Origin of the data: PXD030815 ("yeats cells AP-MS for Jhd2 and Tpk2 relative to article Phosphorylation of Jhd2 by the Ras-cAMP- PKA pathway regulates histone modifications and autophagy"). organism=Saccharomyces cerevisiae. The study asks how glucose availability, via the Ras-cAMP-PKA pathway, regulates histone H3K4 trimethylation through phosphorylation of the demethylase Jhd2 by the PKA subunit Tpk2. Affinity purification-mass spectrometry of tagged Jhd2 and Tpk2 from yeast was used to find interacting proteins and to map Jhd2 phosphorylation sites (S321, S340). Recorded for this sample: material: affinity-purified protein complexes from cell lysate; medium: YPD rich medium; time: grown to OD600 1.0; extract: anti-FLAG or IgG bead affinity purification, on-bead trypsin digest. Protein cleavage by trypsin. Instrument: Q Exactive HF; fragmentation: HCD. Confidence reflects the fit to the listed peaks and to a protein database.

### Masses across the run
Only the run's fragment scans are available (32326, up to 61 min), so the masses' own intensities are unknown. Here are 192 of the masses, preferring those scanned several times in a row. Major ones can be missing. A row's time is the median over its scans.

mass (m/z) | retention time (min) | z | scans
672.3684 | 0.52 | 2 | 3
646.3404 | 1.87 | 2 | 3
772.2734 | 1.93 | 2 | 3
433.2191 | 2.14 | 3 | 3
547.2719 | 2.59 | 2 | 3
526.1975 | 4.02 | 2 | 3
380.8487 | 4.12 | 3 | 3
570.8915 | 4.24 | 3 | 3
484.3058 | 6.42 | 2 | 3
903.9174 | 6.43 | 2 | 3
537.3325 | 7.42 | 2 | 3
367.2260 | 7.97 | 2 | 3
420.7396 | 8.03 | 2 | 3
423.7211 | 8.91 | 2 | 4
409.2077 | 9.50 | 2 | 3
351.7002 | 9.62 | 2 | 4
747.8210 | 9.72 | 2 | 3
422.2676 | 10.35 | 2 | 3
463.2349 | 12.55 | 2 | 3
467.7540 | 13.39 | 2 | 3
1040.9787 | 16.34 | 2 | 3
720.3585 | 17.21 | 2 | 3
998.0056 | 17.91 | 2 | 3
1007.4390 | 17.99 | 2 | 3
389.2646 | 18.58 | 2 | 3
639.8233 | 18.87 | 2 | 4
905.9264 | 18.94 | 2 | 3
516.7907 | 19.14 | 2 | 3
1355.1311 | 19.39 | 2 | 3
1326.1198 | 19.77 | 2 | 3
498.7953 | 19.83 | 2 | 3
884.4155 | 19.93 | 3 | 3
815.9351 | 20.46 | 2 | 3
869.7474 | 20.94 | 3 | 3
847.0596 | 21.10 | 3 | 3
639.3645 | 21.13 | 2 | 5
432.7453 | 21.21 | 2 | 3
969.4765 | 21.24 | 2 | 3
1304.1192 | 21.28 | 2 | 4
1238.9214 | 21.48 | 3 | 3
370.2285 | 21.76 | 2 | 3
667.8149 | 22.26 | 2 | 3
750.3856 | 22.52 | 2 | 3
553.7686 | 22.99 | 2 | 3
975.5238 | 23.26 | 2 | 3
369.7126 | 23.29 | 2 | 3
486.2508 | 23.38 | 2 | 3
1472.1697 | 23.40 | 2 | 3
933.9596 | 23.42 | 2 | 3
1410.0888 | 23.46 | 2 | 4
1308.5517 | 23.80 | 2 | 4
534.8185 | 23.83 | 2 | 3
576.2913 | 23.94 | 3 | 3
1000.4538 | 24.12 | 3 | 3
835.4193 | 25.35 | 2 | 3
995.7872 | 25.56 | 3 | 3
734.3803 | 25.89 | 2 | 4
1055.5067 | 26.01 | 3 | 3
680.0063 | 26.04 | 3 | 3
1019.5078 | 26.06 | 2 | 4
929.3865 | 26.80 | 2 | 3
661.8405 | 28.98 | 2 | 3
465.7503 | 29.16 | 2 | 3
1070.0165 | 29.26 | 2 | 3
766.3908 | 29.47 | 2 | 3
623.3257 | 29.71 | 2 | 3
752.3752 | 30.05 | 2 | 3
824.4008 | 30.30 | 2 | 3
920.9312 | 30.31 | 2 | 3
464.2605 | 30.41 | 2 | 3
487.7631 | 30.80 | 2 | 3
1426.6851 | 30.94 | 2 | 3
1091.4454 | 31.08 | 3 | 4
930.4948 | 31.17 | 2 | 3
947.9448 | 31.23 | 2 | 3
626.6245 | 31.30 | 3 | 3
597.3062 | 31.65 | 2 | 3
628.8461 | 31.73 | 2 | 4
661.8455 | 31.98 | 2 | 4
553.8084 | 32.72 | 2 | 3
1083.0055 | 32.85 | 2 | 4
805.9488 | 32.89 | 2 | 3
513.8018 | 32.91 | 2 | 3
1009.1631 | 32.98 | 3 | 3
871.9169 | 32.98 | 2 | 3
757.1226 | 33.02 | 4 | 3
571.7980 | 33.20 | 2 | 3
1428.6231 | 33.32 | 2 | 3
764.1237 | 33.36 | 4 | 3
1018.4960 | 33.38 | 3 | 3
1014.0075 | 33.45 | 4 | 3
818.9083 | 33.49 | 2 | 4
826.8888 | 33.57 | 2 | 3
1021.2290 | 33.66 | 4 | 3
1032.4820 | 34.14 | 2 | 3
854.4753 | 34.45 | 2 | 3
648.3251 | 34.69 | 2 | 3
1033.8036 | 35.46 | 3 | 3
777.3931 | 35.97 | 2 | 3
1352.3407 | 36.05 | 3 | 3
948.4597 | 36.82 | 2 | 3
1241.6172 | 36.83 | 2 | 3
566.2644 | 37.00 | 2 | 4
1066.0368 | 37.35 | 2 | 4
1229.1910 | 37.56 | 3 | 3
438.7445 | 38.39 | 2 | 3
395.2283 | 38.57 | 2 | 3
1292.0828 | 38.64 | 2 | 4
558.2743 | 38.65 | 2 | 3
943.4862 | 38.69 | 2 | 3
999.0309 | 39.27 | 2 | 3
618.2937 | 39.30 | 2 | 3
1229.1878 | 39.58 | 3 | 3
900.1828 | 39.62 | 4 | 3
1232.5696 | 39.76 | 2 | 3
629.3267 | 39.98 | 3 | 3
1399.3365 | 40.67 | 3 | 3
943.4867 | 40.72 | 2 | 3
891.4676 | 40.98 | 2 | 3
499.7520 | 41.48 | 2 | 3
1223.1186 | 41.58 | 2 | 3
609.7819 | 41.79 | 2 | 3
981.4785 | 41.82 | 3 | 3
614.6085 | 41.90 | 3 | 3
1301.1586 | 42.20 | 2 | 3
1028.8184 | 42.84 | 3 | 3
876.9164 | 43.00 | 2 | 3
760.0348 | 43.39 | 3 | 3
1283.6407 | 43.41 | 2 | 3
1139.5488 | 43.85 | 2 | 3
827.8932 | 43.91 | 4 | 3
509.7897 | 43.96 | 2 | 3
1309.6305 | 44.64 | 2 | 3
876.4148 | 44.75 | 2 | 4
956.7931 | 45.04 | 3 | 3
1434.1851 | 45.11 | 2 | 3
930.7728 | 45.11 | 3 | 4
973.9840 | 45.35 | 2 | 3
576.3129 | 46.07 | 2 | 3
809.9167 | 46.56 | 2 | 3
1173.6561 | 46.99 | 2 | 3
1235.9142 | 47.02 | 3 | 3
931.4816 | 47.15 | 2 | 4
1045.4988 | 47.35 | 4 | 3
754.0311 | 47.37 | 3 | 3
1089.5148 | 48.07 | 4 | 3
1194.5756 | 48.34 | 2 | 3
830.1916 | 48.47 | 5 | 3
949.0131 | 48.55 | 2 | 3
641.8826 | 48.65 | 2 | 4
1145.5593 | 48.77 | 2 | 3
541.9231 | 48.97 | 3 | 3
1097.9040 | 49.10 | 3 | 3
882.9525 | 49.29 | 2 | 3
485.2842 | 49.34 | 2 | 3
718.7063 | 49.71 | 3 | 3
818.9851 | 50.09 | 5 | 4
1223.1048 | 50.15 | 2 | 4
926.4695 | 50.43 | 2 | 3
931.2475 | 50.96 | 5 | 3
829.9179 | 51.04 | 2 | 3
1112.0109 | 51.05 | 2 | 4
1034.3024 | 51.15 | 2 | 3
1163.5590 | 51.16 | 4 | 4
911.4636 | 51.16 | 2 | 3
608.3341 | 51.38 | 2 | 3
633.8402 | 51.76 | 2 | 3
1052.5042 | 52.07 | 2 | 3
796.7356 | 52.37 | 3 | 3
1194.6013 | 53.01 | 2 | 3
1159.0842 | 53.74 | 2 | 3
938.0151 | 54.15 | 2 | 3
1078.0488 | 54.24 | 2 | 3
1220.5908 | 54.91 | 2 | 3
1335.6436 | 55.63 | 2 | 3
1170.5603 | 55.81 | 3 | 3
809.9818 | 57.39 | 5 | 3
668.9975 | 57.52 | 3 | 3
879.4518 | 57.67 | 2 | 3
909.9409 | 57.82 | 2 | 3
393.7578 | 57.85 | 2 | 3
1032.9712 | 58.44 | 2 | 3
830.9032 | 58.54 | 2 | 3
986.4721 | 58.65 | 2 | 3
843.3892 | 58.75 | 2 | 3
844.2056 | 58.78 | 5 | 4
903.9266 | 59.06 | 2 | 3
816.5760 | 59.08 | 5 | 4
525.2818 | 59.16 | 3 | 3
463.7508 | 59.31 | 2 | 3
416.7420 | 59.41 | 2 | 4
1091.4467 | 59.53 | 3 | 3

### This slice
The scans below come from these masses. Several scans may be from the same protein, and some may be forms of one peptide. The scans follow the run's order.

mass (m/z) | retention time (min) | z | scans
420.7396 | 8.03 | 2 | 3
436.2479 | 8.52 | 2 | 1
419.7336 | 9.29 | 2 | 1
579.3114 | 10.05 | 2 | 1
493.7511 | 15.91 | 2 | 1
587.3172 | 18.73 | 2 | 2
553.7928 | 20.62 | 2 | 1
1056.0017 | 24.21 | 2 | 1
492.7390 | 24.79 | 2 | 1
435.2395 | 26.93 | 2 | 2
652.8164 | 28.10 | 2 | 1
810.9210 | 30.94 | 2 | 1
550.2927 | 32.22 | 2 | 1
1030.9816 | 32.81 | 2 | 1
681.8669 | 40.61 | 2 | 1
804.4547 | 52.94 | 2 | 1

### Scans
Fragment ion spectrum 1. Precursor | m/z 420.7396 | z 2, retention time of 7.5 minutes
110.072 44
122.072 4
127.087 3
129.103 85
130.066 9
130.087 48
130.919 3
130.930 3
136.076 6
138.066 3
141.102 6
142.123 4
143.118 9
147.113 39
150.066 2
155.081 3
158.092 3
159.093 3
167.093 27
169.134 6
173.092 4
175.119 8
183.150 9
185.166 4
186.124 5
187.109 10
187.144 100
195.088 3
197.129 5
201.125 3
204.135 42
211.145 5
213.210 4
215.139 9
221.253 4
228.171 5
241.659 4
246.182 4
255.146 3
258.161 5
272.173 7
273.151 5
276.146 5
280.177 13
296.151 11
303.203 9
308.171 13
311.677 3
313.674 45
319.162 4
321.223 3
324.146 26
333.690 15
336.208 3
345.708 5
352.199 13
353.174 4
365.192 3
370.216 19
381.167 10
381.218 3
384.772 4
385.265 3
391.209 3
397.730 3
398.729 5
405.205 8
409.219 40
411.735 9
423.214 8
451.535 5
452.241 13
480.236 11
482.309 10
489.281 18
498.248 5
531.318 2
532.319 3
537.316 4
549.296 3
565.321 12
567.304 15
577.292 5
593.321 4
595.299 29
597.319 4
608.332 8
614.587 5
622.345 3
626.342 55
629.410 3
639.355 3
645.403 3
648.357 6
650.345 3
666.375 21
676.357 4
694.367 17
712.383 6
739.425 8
Leading candidate: TIHGRTR (very likely)
Interpreted peaks: 110.072 imm(H) | 158.092 y1-NH3+ | 175.119 y1+ | 187.144 a2+ | 197.129 b2-H2O+ | 215.139 b2+ | 258.161 y2-H2O+ | 308.171 int. IHG | 313.674 y5++ | 333.690 b6++ | 352.199 b3+ | 370.216 y6++ | 391.209 b4-H2O+ | 409.219 b4+ | 411.735 parent-H2O++ | 489.281 y4+ | 565.321 b5+ | 608.332 y5-H2O+ | 626.342 y5+ | 648.357 b6-H2O+ | 666.375 b6+ | 739.425 y6+

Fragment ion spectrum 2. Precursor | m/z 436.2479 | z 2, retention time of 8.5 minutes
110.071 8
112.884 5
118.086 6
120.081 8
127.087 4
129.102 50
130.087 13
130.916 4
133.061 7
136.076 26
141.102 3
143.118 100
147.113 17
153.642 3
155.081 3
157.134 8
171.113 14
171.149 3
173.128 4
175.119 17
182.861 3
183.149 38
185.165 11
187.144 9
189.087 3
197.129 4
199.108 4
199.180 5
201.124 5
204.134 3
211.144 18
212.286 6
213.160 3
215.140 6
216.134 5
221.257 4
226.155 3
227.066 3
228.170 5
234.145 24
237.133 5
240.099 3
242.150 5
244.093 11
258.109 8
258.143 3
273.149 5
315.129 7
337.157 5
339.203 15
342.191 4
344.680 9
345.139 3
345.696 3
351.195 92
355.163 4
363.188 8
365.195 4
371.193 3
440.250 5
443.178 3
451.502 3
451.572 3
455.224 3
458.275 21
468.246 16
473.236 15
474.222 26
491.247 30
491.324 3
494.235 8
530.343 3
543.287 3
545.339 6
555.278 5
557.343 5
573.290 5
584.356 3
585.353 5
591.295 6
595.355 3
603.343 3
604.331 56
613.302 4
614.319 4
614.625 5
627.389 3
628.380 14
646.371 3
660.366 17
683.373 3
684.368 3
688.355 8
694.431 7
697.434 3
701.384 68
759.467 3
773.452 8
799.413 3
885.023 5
Leading candidate: GIPLQESK (near certain)
Interpreted peaks: 129.102 y1-H2O+ | 130.087 y1-NH3+ | 143.118 a2+ | 147.113 y1+ | 171.113 b2+ | 183.149 int. IP-CO | 211.144 int. IP | 216.134 y2-H2O+ | 234.145 y2+ | 240.099 int. QE-H2O | 242.150 int. LQ | 258.109 int. QE | 339.203 int. PLQ | 342.191 y6-H2O++ | 345.139 int. QES | 351.195 y6++ | 363.188 y3+ | 371.193 int. LQE | 468.246 int. PLQE | 473.236 y4-H2O+ | 474.222 y4-NH3+ | 491.247 y4+ | 555.278 int. PLQES | 604.331 y5+ | 683.373 y6-H2O+ | 701.384 y6+

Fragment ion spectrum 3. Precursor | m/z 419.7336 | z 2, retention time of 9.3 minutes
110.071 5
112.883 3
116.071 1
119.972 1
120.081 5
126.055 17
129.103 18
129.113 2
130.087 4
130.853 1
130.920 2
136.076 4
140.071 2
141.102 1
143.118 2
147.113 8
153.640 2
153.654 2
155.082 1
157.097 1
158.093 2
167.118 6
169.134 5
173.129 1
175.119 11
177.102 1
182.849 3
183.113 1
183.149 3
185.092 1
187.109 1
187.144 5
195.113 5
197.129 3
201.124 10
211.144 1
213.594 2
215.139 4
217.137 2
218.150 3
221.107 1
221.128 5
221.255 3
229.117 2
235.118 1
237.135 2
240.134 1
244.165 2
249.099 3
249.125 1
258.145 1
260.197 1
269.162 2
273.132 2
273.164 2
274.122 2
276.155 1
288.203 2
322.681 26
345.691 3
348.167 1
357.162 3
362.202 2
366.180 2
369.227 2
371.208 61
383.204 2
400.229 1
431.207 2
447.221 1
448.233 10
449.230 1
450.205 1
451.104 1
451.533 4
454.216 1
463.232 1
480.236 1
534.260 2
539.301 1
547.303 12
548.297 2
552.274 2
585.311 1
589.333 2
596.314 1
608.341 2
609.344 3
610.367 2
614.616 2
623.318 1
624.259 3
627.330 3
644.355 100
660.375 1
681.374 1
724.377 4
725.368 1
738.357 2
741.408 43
Leading candidate: PPPVC(+57.02)LR (near certain)
Interpreted peaks: 129.113 imm(R) | 158.093 y1-NH3+ | 167.118 a2+ | 169.134 int. PV-CO | 175.119 y1+ | 177.102 b2-H2O+ | 195.113 b2+ | 197.129 int. PV | 274.122 int. C(+57.02)L | 288.203 y2+ | 322.681 y5++ | 357.162 int. PVC(+57.02) | 371.208 y6++ | 431.207 y3-NH3+ | 448.233 y3+ | 547.303 y4+ | 627.330 y5-NH3+ | 644.355 y5+ | 724.377 y6-NH3+ | 741.408 y6+

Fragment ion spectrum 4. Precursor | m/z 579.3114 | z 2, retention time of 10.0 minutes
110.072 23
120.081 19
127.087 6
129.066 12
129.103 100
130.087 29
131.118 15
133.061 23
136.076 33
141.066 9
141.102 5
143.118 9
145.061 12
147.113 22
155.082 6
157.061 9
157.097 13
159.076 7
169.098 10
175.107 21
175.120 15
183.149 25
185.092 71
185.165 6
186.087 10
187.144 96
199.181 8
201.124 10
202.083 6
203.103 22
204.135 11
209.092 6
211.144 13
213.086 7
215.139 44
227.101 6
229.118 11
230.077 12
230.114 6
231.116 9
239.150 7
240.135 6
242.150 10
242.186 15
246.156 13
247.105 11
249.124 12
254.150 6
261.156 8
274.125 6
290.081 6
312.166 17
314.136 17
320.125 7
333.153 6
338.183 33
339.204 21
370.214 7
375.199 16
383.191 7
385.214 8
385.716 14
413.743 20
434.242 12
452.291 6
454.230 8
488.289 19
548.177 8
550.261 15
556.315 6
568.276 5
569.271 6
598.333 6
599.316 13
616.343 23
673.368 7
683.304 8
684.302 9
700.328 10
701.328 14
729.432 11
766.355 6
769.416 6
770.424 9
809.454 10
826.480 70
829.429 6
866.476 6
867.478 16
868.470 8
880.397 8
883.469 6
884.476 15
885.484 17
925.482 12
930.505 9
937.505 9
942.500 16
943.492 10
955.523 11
Leading candidate: TTEPIQLNNK (near certain)
Interpreted peaks: 129.103 y1-H2O+ | 130.087 y1-NH3+ | 147.113 y1+ | 175.107 a2+ | 185.092 b2-H2O+ | 203.103 b2+ | 261.156 y2+ | 314.136 b3-H2O+ | 339.204 int. PIQ | 375.199 y3+ | 413.743 y7++ | 452.291 int. PIQL | 488.289 y4+ | 599.316 y5-NH3+ | 616.343 y5+ | 729.432 y6+ | 809.454 y7-NH3+ | 826.480 y7+ | 937.505 y8-H2O+ | 955.523 y8+

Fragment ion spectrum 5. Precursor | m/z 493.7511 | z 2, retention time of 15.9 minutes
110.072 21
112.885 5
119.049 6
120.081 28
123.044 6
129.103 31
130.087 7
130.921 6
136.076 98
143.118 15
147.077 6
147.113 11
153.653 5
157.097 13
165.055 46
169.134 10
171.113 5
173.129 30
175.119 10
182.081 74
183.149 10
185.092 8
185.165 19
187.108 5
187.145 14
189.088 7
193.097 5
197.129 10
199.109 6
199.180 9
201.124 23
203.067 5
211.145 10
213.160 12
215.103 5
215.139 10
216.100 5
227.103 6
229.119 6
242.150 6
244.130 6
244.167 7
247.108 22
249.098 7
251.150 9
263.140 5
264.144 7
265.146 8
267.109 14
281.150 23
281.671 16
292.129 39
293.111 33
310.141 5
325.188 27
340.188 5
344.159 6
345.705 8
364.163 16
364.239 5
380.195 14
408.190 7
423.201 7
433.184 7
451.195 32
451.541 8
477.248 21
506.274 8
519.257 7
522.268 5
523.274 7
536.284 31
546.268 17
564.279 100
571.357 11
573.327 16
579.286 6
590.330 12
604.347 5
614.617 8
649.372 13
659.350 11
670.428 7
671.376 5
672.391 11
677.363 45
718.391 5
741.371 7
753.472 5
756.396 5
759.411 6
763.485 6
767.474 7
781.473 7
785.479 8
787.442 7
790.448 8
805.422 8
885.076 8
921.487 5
Leading candidate: SPEHLIQY (near certain)
Interpreted peaks: 110.072 imm(H) | 136.076 imm(Y) | 157.097 a2+ | 182.081 y1+ | 185.092 b2+ | 292.129 y2-H2O+ | 293.111 y2-NH3+ | 310.141 y2+ | 364.163 int. PEH | 380.195 int. EHL | 423.201 a4+ | 433.184 b4-H2O+ | 451.195 b4+ | 477.248 int. PEHL | 536.284 a5+ | 546.268 b5-H2O+ | 564.279 b5+ | 590.330 int. PEHLI | 649.372 a6+ | 659.350 b6-H2O+ | 677.363 b6+ | 718.391 int. PEHLIQ | 805.422 b7+

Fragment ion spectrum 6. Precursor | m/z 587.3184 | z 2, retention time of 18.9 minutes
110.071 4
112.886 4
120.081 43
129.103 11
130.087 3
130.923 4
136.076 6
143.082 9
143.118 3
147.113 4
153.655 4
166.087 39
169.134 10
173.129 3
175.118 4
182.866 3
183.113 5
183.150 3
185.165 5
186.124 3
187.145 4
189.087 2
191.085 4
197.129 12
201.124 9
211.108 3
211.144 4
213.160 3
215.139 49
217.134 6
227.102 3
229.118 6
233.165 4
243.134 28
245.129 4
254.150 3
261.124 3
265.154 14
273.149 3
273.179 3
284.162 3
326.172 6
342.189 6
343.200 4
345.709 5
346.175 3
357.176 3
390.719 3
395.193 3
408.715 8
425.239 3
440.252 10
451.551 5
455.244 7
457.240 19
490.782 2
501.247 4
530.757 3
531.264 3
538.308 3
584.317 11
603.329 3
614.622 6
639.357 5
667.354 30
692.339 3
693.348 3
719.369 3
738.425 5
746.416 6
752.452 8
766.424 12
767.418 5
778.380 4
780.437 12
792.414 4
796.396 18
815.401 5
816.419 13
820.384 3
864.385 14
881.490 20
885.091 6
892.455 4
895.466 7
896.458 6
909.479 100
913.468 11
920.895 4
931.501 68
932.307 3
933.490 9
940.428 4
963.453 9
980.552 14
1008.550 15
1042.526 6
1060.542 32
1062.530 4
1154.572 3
Leading candidate: IEGQRPVEVF (near certain)
Interpreted peaks: 120.081 imm(F) | 166.087 y1+ | 169.134 int. PV-CO | 197.129 int. PV | 201.124 int. VE-CO | 211.108 int. VE-H2O | 215.139 a2+ | 229.118 int. VE | 243.134 b2+ | 265.154 y2+ | 326.172 int. PVE | 342.189 int. GQR | 390.719 b7++ | 425.239 int. PVEV | 455.244 b8++ | 584.317 b5+ | 746.416 y6+ | 780.437 b7+ | 881.490 a8+ | 892.455 b8-NH3+ | 909.479 b8+ | 931.501 y8+ | 980.552 a9+ | 1008.550 b9+ | 1042.526 y9-H2O+ | 1060.542 y9+

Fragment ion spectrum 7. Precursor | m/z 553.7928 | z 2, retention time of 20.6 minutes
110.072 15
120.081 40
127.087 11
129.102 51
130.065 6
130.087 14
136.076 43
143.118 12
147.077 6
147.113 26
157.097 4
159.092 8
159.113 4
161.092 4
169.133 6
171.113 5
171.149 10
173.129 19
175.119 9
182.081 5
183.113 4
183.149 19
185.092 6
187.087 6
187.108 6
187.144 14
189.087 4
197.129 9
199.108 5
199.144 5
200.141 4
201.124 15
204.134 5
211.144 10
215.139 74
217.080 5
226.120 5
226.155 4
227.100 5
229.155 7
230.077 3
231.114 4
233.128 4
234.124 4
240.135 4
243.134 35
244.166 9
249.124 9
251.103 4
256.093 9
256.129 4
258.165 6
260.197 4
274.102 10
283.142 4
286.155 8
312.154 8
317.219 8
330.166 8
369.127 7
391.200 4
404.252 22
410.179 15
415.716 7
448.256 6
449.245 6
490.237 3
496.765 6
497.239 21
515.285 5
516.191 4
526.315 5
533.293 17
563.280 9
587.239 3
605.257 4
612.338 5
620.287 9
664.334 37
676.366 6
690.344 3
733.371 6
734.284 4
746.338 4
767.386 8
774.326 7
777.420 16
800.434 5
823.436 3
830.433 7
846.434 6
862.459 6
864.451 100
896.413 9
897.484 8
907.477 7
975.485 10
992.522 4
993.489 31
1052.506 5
Leading candidate: LESLMESGLK (near certain)
Interpreted peaks: 129.102 y1-H2O+ | 130.087 y1-NH3+ | 147.113 y1+ | 215.139 a2+ | 243.134 b2+ | 256.093 int. ESG-H2O | 260.197 y2+ | 274.102 int. ESG | 312.154 b3-H2O+ | 317.219 y3+ | 330.166 b3+ | 404.252 y4+ | 515.285 y5-H2O+ | 533.293 y5+ | 664.334 y6+ | 777.420 y7+ | 846.434 y8-H2O+ | 864.451 y8+ | 975.485 y9-H2O+ | 993.489 y9+

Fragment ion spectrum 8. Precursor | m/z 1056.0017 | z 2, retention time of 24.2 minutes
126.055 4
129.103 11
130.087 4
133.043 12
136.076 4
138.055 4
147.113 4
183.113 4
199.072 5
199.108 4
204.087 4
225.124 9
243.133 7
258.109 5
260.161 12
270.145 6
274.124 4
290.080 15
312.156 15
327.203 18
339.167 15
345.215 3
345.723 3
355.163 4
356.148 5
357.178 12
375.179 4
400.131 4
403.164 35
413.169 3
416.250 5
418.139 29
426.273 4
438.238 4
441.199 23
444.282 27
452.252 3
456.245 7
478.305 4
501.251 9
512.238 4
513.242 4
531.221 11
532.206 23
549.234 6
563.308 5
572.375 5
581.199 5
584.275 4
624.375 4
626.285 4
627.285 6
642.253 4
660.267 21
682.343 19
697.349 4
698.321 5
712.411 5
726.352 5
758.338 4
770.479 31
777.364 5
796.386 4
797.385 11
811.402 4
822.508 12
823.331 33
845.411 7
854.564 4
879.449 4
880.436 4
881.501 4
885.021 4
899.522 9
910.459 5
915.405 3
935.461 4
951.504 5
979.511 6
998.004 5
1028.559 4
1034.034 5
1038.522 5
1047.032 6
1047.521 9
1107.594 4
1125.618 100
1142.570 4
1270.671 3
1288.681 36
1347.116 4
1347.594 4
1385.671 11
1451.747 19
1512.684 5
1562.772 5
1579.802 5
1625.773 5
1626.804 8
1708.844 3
Leading candidate: (+42.01)-SIC(+57.02)EQYYPEEPTKPTVK (near certain)
Interpreted peaks: 129.103 y1-H2O+ | 130.087 y1-NH3+ | 133.043 imm(C(cam)) | 136.076 imm(Y) | 147.113 y1+ | 199.108 int. PT | 225.124 b2-H2O+ | 243.133 b2+ | 258.109 int. EQ | 274.124 int. IC(+57.02) | 290.080 int. C(+57.02)E | 327.203 int. PTK | 356.148 int. PEE | 400.131 int. C(+57.02)EQ-H2O | 403.164 b3+ | 418.139 int. C(+57.02)EQ | 426.273 y4-H2O+ | 444.282 y4+ | 456.245 int. EPTK | 531.221 int. IC(+57.02)EQ | 532.206 b4+ | 563.308 y10++ | 572.375 y5+ | 581.199 int. C(+57.02)EQY | 624.375 int. PTKPTV | 642.253 b5-H2O+ | 660.267 b5+ | 682.343 int. PEEPTK | 770.479 y7+ | 823.331 b6+ | 881.501 y8-H2O+ | 899.522 y8+ | 1028.559 y9+ | 1107.594 y10-H2O+ | 1125.618 y10+ | 1270.671 y11-H2O+ | 1288.681 y11+ | 1451.747 y12+ | 1562.772 y13-NH3+ | 1579.802 y13+ | 1708.844 y14+

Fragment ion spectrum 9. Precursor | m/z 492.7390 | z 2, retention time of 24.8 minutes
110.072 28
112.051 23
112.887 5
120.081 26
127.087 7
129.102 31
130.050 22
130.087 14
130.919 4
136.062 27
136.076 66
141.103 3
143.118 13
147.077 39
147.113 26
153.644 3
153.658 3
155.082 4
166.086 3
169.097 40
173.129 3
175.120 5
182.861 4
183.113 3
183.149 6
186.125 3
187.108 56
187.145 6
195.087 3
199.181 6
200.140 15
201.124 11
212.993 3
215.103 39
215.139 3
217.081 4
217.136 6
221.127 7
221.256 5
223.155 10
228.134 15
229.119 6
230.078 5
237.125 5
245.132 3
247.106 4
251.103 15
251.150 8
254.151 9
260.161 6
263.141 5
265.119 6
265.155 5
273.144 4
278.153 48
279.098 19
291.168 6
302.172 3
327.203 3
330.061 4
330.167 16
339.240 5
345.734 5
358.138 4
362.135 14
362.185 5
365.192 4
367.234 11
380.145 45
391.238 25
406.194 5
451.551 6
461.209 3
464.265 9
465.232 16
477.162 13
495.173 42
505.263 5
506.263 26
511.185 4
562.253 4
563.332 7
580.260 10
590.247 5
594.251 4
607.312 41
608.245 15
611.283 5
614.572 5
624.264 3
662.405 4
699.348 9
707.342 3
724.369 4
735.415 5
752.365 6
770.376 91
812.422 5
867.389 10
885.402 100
Leading candidate: VDYTDIMK (near certain)
Interpreted peaks: 129.102 y1-H2O+ | 130.087 y1-NH3+ | 136.076 imm(Y) | 147.113 y1+ | 187.108 a2+ | 201.124 int. DI-CO | 215.103 b2+ | 217.081 int. TD | 217.136 int. IM-CO | 229.119 int. DI | 237.125 int. YT-CO | 245.132 int. IM | 247.106 int. YT-H2O | 251.103 int. DY-CO | 265.119 int. YT | 278.153 y2+ | 279.098 int. DY | 330.167 int. TDI | 362.135 int. DYT-H2O | 380.145 int. DYT | 391.238 y3+ | 461.209 int. TDIM | 495.173 int. DYTD | 506.263 y4+ | 607.312 y5+ | 752.365 y6-H2O+ | 770.376 y6+ | 867.389 y7-H2O+ | 885.402 y7+

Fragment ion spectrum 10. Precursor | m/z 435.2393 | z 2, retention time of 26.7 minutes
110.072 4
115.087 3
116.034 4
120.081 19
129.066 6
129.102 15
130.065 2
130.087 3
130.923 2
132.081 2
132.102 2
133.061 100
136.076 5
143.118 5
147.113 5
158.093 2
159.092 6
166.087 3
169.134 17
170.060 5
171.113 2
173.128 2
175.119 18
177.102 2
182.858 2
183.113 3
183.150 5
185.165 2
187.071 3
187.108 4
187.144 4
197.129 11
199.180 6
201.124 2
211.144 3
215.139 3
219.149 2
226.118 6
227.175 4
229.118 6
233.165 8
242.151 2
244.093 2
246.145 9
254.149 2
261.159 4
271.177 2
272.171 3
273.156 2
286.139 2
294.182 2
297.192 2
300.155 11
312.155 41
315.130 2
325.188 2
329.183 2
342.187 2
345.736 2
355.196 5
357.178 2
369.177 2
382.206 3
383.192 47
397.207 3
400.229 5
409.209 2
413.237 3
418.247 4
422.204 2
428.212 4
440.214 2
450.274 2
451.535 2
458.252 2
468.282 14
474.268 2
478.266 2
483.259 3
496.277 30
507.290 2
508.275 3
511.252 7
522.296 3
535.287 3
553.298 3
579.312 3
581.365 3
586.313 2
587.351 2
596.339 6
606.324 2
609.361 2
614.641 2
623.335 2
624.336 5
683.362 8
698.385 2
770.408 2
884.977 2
Leading candidate: EGGLGPINI (likely)
Interpreted peaks: 132.102 y1+ | 187.071 b2+ | 229.118 y2-NH3+ | 244.093 b3+ | 246.145 y2+ | 329.183 a4+ | 357.178 b4+ | 483.259 a6+ | 496.277 y5-NH3+ | 511.252 b6+ | 596.339 a7+ | 606.324 b7-H2O+ | 609.361 y6-NH3+ | 624.336 b7+

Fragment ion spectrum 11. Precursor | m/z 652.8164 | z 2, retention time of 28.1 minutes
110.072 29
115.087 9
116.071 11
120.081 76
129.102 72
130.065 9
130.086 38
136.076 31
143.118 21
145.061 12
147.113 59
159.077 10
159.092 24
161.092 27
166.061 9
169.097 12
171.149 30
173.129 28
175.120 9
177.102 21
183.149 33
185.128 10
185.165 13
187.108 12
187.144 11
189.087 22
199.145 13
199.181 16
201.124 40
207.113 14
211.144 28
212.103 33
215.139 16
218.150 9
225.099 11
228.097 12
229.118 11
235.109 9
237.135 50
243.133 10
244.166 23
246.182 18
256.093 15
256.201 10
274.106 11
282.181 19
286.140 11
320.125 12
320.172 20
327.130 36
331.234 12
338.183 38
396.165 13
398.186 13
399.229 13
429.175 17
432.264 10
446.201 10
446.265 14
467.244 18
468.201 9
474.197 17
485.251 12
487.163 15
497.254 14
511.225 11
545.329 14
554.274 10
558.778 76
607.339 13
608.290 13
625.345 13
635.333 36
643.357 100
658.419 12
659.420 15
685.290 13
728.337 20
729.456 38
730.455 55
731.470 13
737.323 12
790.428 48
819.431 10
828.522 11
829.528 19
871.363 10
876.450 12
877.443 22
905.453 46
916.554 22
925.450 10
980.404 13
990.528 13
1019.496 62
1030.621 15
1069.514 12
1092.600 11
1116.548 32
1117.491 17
Leading candidate: TSPNDFPNWVK (near certain)
Interpreted peaks: 120.081 imm(F) | 129.102 y1-H2O+ | 130.086 y1-NH3+ | 147.113 y1+ | 159.092 imm(W) | 161.092 a2+ | 189.087 b2+ | 246.182 y2+ | 286.140 b3+ | 327.130 int. PND | 398.186 int. PNW | 432.264 y3+ | 474.197 int. PNDF | 497.254 int. PNWV | 558.778 y9++ | 643.357 y5+ | 685.290 int. PNDFPN | 790.428 y6+ | 905.453 y7+ | 1019.496 y8+ | 1116.548 y9+

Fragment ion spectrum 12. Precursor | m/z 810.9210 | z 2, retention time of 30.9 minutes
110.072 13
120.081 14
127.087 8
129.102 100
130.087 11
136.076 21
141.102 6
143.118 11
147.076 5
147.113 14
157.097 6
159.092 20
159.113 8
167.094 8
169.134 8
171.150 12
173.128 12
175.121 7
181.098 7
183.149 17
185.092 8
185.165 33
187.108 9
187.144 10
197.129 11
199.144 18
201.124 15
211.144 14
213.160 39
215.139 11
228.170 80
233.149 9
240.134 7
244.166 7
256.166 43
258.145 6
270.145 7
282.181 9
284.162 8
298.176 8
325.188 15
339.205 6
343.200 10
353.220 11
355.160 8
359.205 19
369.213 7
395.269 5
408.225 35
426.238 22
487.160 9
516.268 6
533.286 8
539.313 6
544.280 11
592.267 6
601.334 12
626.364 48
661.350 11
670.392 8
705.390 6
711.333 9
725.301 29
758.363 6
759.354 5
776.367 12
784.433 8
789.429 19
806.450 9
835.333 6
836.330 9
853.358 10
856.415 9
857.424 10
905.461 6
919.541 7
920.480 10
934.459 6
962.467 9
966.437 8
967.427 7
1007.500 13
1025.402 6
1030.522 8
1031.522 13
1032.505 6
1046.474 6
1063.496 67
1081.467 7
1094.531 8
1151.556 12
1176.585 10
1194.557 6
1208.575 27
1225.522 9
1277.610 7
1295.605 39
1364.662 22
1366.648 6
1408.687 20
Leading candidate: IVLSGGSSMYPGLPSR (near certain)
Interpreted peaks: 136.076 imm(Y) | 175.121 y1+ | 185.165 a2+ | 213.160 b2+ | 240.134 int. LSG-H2O | 258.145 int. LSG | 298.176 int. LPS | 359.205 y3+ | 395.269 b4-H2O+ | 626.364 y6+ | 789.429 y7+ | 1007.500 y9+ | 1094.531 y10+ | 1151.556 y11+ | 1208.575 y12+ | 1277.610 y13-H2O+ | 1295.605 y13+ | 1408.687 y14+

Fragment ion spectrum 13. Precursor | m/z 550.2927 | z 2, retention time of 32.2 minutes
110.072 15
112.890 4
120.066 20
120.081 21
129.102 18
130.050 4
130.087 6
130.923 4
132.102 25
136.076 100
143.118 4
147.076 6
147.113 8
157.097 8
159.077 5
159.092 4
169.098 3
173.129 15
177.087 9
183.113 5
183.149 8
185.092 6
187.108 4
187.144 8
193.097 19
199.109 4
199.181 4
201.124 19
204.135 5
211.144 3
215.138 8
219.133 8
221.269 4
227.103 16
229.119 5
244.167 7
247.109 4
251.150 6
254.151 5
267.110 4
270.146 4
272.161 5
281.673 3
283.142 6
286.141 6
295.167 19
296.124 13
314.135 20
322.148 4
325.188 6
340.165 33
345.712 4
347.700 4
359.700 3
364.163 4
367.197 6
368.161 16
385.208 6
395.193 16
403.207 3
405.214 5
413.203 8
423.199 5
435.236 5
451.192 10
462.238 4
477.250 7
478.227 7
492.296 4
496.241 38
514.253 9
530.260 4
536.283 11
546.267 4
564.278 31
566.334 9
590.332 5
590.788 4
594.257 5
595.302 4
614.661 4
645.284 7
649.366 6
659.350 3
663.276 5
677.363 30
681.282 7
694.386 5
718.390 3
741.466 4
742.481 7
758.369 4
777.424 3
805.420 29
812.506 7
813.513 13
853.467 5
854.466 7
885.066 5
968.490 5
Compared with scan 5, the neutral mass is about 113.08 Da heavier. The peaks in common include scan 5's b2+, b4+, b5+, b6+ and b7+. Moved by the same mass: scan 5's y1+ to 295.167 (y2+ here).
Leading candidate: SPEHLIQYL (near certain)
Interpreted peaks: 110.072 imm(H) | 132.102 y1+ | 136.076 imm(Y) | 157.097 a2+ | 185.092 b2+ | 286.141 a3+ | 295.167 y2+ | 296.124 b3-H2O+ | 314.135 b3+ | 364.163 int. PEH | 405.214 y3-H2O+ | 423.199 a4+ | 451.192 b4+ | 477.250 int. PEHL | 492.296 int. HLIQ | 536.283 a5+ | 546.267 b5-H2O+ | 564.278 b5+ | 590.332 int. PEHLI | 649.366 a6+ | 659.350 b6-H2O+ | 677.363 b6+ | 718.390 int. PEHLIQ | 777.424 a7+ | 805.420 b7+ | 968.490 b8+

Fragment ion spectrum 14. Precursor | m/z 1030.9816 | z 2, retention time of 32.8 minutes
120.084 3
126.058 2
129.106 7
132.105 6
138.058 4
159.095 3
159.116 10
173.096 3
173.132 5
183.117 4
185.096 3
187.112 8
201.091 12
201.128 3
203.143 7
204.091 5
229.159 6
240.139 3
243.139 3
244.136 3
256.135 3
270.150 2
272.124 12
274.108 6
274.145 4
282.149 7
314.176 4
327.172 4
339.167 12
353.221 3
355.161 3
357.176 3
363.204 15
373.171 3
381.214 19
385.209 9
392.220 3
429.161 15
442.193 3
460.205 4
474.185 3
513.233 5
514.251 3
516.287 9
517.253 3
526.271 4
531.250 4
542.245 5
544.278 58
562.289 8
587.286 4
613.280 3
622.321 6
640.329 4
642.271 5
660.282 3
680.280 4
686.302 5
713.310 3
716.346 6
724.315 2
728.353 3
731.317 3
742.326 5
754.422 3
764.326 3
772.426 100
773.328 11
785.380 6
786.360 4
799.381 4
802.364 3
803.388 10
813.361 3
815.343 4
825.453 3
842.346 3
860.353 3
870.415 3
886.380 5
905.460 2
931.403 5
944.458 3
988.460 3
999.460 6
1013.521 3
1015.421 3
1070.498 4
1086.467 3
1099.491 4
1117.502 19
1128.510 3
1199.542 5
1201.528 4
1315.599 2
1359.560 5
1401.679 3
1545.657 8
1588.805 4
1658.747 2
Leading candidate: SVSADAEAEKEPTDDIAEAL (near certain)
Interpreted peaks: 274.145 b3+ | 314.176 y3-H2O+ | 327.172 b4-H2O+ | 385.209 y4-H2O+ | 442.193 b5-H2O+ | 460.205 b5+ | 513.233 b6-H2O+ | 531.250 b6+ | 642.271 b7-H2O+ | 660.282 b7+ | 713.310 b8-H2O+ | 728.353 y7-H2O+ | 731.317 b8+ | 764.326 b15-H2O++ | 773.328 b15++ | 842.346 b9-H2O+ | 860.353 b9+ | 944.458 y9+ | 988.460 b10+ | 1099.491 b11-H2O+ | 1117.502 b11+ | 1315.599 b13+ | 1401.679 y13+ | 1545.657 b15+ | 1658.747 b16+

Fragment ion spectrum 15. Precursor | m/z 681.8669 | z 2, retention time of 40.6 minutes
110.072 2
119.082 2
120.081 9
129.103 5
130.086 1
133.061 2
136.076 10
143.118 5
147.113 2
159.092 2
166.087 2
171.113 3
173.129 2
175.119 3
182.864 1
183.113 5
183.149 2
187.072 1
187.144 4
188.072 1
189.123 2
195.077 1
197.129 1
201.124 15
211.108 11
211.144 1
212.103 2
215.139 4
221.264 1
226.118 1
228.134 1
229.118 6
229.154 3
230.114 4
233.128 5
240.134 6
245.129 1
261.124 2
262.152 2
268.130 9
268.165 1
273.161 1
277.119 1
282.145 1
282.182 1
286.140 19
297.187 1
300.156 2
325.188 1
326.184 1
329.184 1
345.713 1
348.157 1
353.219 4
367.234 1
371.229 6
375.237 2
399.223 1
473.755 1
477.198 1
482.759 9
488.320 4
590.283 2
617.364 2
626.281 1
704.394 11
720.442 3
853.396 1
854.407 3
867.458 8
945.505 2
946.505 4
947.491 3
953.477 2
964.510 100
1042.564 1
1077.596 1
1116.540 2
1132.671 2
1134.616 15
Leading candidate: EVGLPYSELLSR (near certain)
Interpreted peaks: 136.076 imm(Y) | 143.118 int. GL-CO | 171.113 int. GL | 175.119 y1+ | 183.149 int. LP-CO | 201.124 a2+ | 211.108 b2-H2O+ | 211.144 int. LP | 229.118 b2+ | 233.128 int. PY-CO | 261.124 int. PY | 262.152 y2+ | 268.130 b3-H2O+ | 268.165 int. GLP | 286.140 b3+ | 348.157 int. PYS | 367.234 int. VGLP | 371.229 a4+ | 375.237 y3+ | 399.223 b4+ | 473.755 y8-H2O++ | 477.198 int. PYSE | 482.759 y8++ | 488.320 y4+ | 590.283 int. PYSEL | 617.364 y5+ | 704.394 y6+ | 867.458 y7+ | 946.505 y8-H2O+ | 947.491 y8-NH3+ | 964.510 y8+ | 1077.596 y9+ | 1134.616 y10+

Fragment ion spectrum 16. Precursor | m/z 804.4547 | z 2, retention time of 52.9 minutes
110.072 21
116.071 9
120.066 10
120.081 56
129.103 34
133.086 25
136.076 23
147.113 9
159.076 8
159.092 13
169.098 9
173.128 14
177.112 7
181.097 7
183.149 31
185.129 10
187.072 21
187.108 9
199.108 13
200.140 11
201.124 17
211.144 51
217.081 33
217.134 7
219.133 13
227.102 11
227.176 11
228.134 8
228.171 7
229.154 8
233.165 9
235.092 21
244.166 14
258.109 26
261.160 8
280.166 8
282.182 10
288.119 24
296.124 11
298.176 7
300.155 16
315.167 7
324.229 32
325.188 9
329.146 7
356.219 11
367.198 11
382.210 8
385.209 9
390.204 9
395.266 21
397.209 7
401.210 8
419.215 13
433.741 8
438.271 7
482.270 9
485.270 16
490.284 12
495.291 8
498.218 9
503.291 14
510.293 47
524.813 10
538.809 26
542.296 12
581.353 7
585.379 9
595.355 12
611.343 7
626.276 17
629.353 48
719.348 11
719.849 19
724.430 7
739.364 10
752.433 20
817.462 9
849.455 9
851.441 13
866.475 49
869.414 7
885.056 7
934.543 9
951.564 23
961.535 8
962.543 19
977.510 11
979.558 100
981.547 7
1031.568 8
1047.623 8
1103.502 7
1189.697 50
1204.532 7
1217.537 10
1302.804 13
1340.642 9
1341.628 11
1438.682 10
Leading candidate: KEGGLGPINIPLLADT (near certain)
Interpreted peaks: 120.066 y1+ | 217.081 y2-H2O+ | 228.134 int. GGL | 235.092 y2+ | 288.119 y3-H2O+ | 300.155 int. LAD | 315.167 b3+ | 324.229 int. IPL | 325.188 int. PIN | 382.210 int. GPIN | 395.266 int. PLLA | 401.210 y4-H2O+ | 419.215 y4+ | 433.741 b9++ | 438.271 int. PINI | 485.270 b5+ | 490.284 b10++ | 510.293 int. PLLAD | 538.809 b11++ | 542.296 b6+ | 595.355 b12++ | 611.343 y6-H2O+ | 629.353 y6+ | 724.430 y7-H2O+ | 752.433 b8+ | 849.455 b9-NH3+ | 866.475 b9+ | 951.564 y9-H2O+ | 962.543 b10-NH3+ | 979.558 b10+ | 1189.697 b12+

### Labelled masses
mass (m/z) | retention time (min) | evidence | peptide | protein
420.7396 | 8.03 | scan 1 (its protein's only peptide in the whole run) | TIHGRTR | DUS4 (rests on one peptide)
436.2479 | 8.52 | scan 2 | GIPLQESK | PRO3
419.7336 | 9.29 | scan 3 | PPPVC(+57.02)LR | SUI3
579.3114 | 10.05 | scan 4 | TTEPIQLNNK | TY1A-DR6 (or a close relative)
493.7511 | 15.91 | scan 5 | SPEHLIQY | SUI3
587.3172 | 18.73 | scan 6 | IEGQRPVEVF | SAR1
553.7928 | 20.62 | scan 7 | LESLMESGLK | PRO3
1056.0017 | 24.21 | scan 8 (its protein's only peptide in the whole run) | (+42.01)-SIC(+57.02)EQYYPEEPTKPTVK | UGA1 (rests on one peptide)
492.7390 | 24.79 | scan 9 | VDYTDIMK | TY1A-DR6 (or a close relative)
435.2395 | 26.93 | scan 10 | EGGLGPINI (uncertain) | TSA1, if the peptide is right
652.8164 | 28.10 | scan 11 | TSPNDFPNWVK | TY1A-DR6 (or a close relative)
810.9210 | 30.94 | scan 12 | IVLSGGSSMYPGLPSR | ARP2
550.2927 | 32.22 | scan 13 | SPEHLIQYL | SUI3
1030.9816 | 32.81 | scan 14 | SVSADAEAEKEPTDDIAEAL | SUI3
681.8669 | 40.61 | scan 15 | EVGLPYSELLSR | SUI3
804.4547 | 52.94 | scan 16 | KEGGLGPINIPLLADT | TSA1

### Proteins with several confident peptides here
- Scans 2 and 7: 2 peptides of Pyrroline-5-carboxylate reductase (PRO3, P32263). These scans cover residues 198-207 and 209-216 of its 286 residues.
- Scans 3, 5, 13, 14 and 15: 5 peptides of Eukaryotic translation initiation factor 2 subunit beta (SUI3, P09064). These scans cover residues 57-76, 126-137, 161-167 and 187-195 of its 285 residues.
- Scans 4, 9 and 11: 3 peptides of Transposon Ty1-DR6 Gag polyprotein (TY1A-DR6, P0CX70). These scans cover residues 176-186, 243-250 and 421-430 of its 440 residues. Each could also come from a close relative.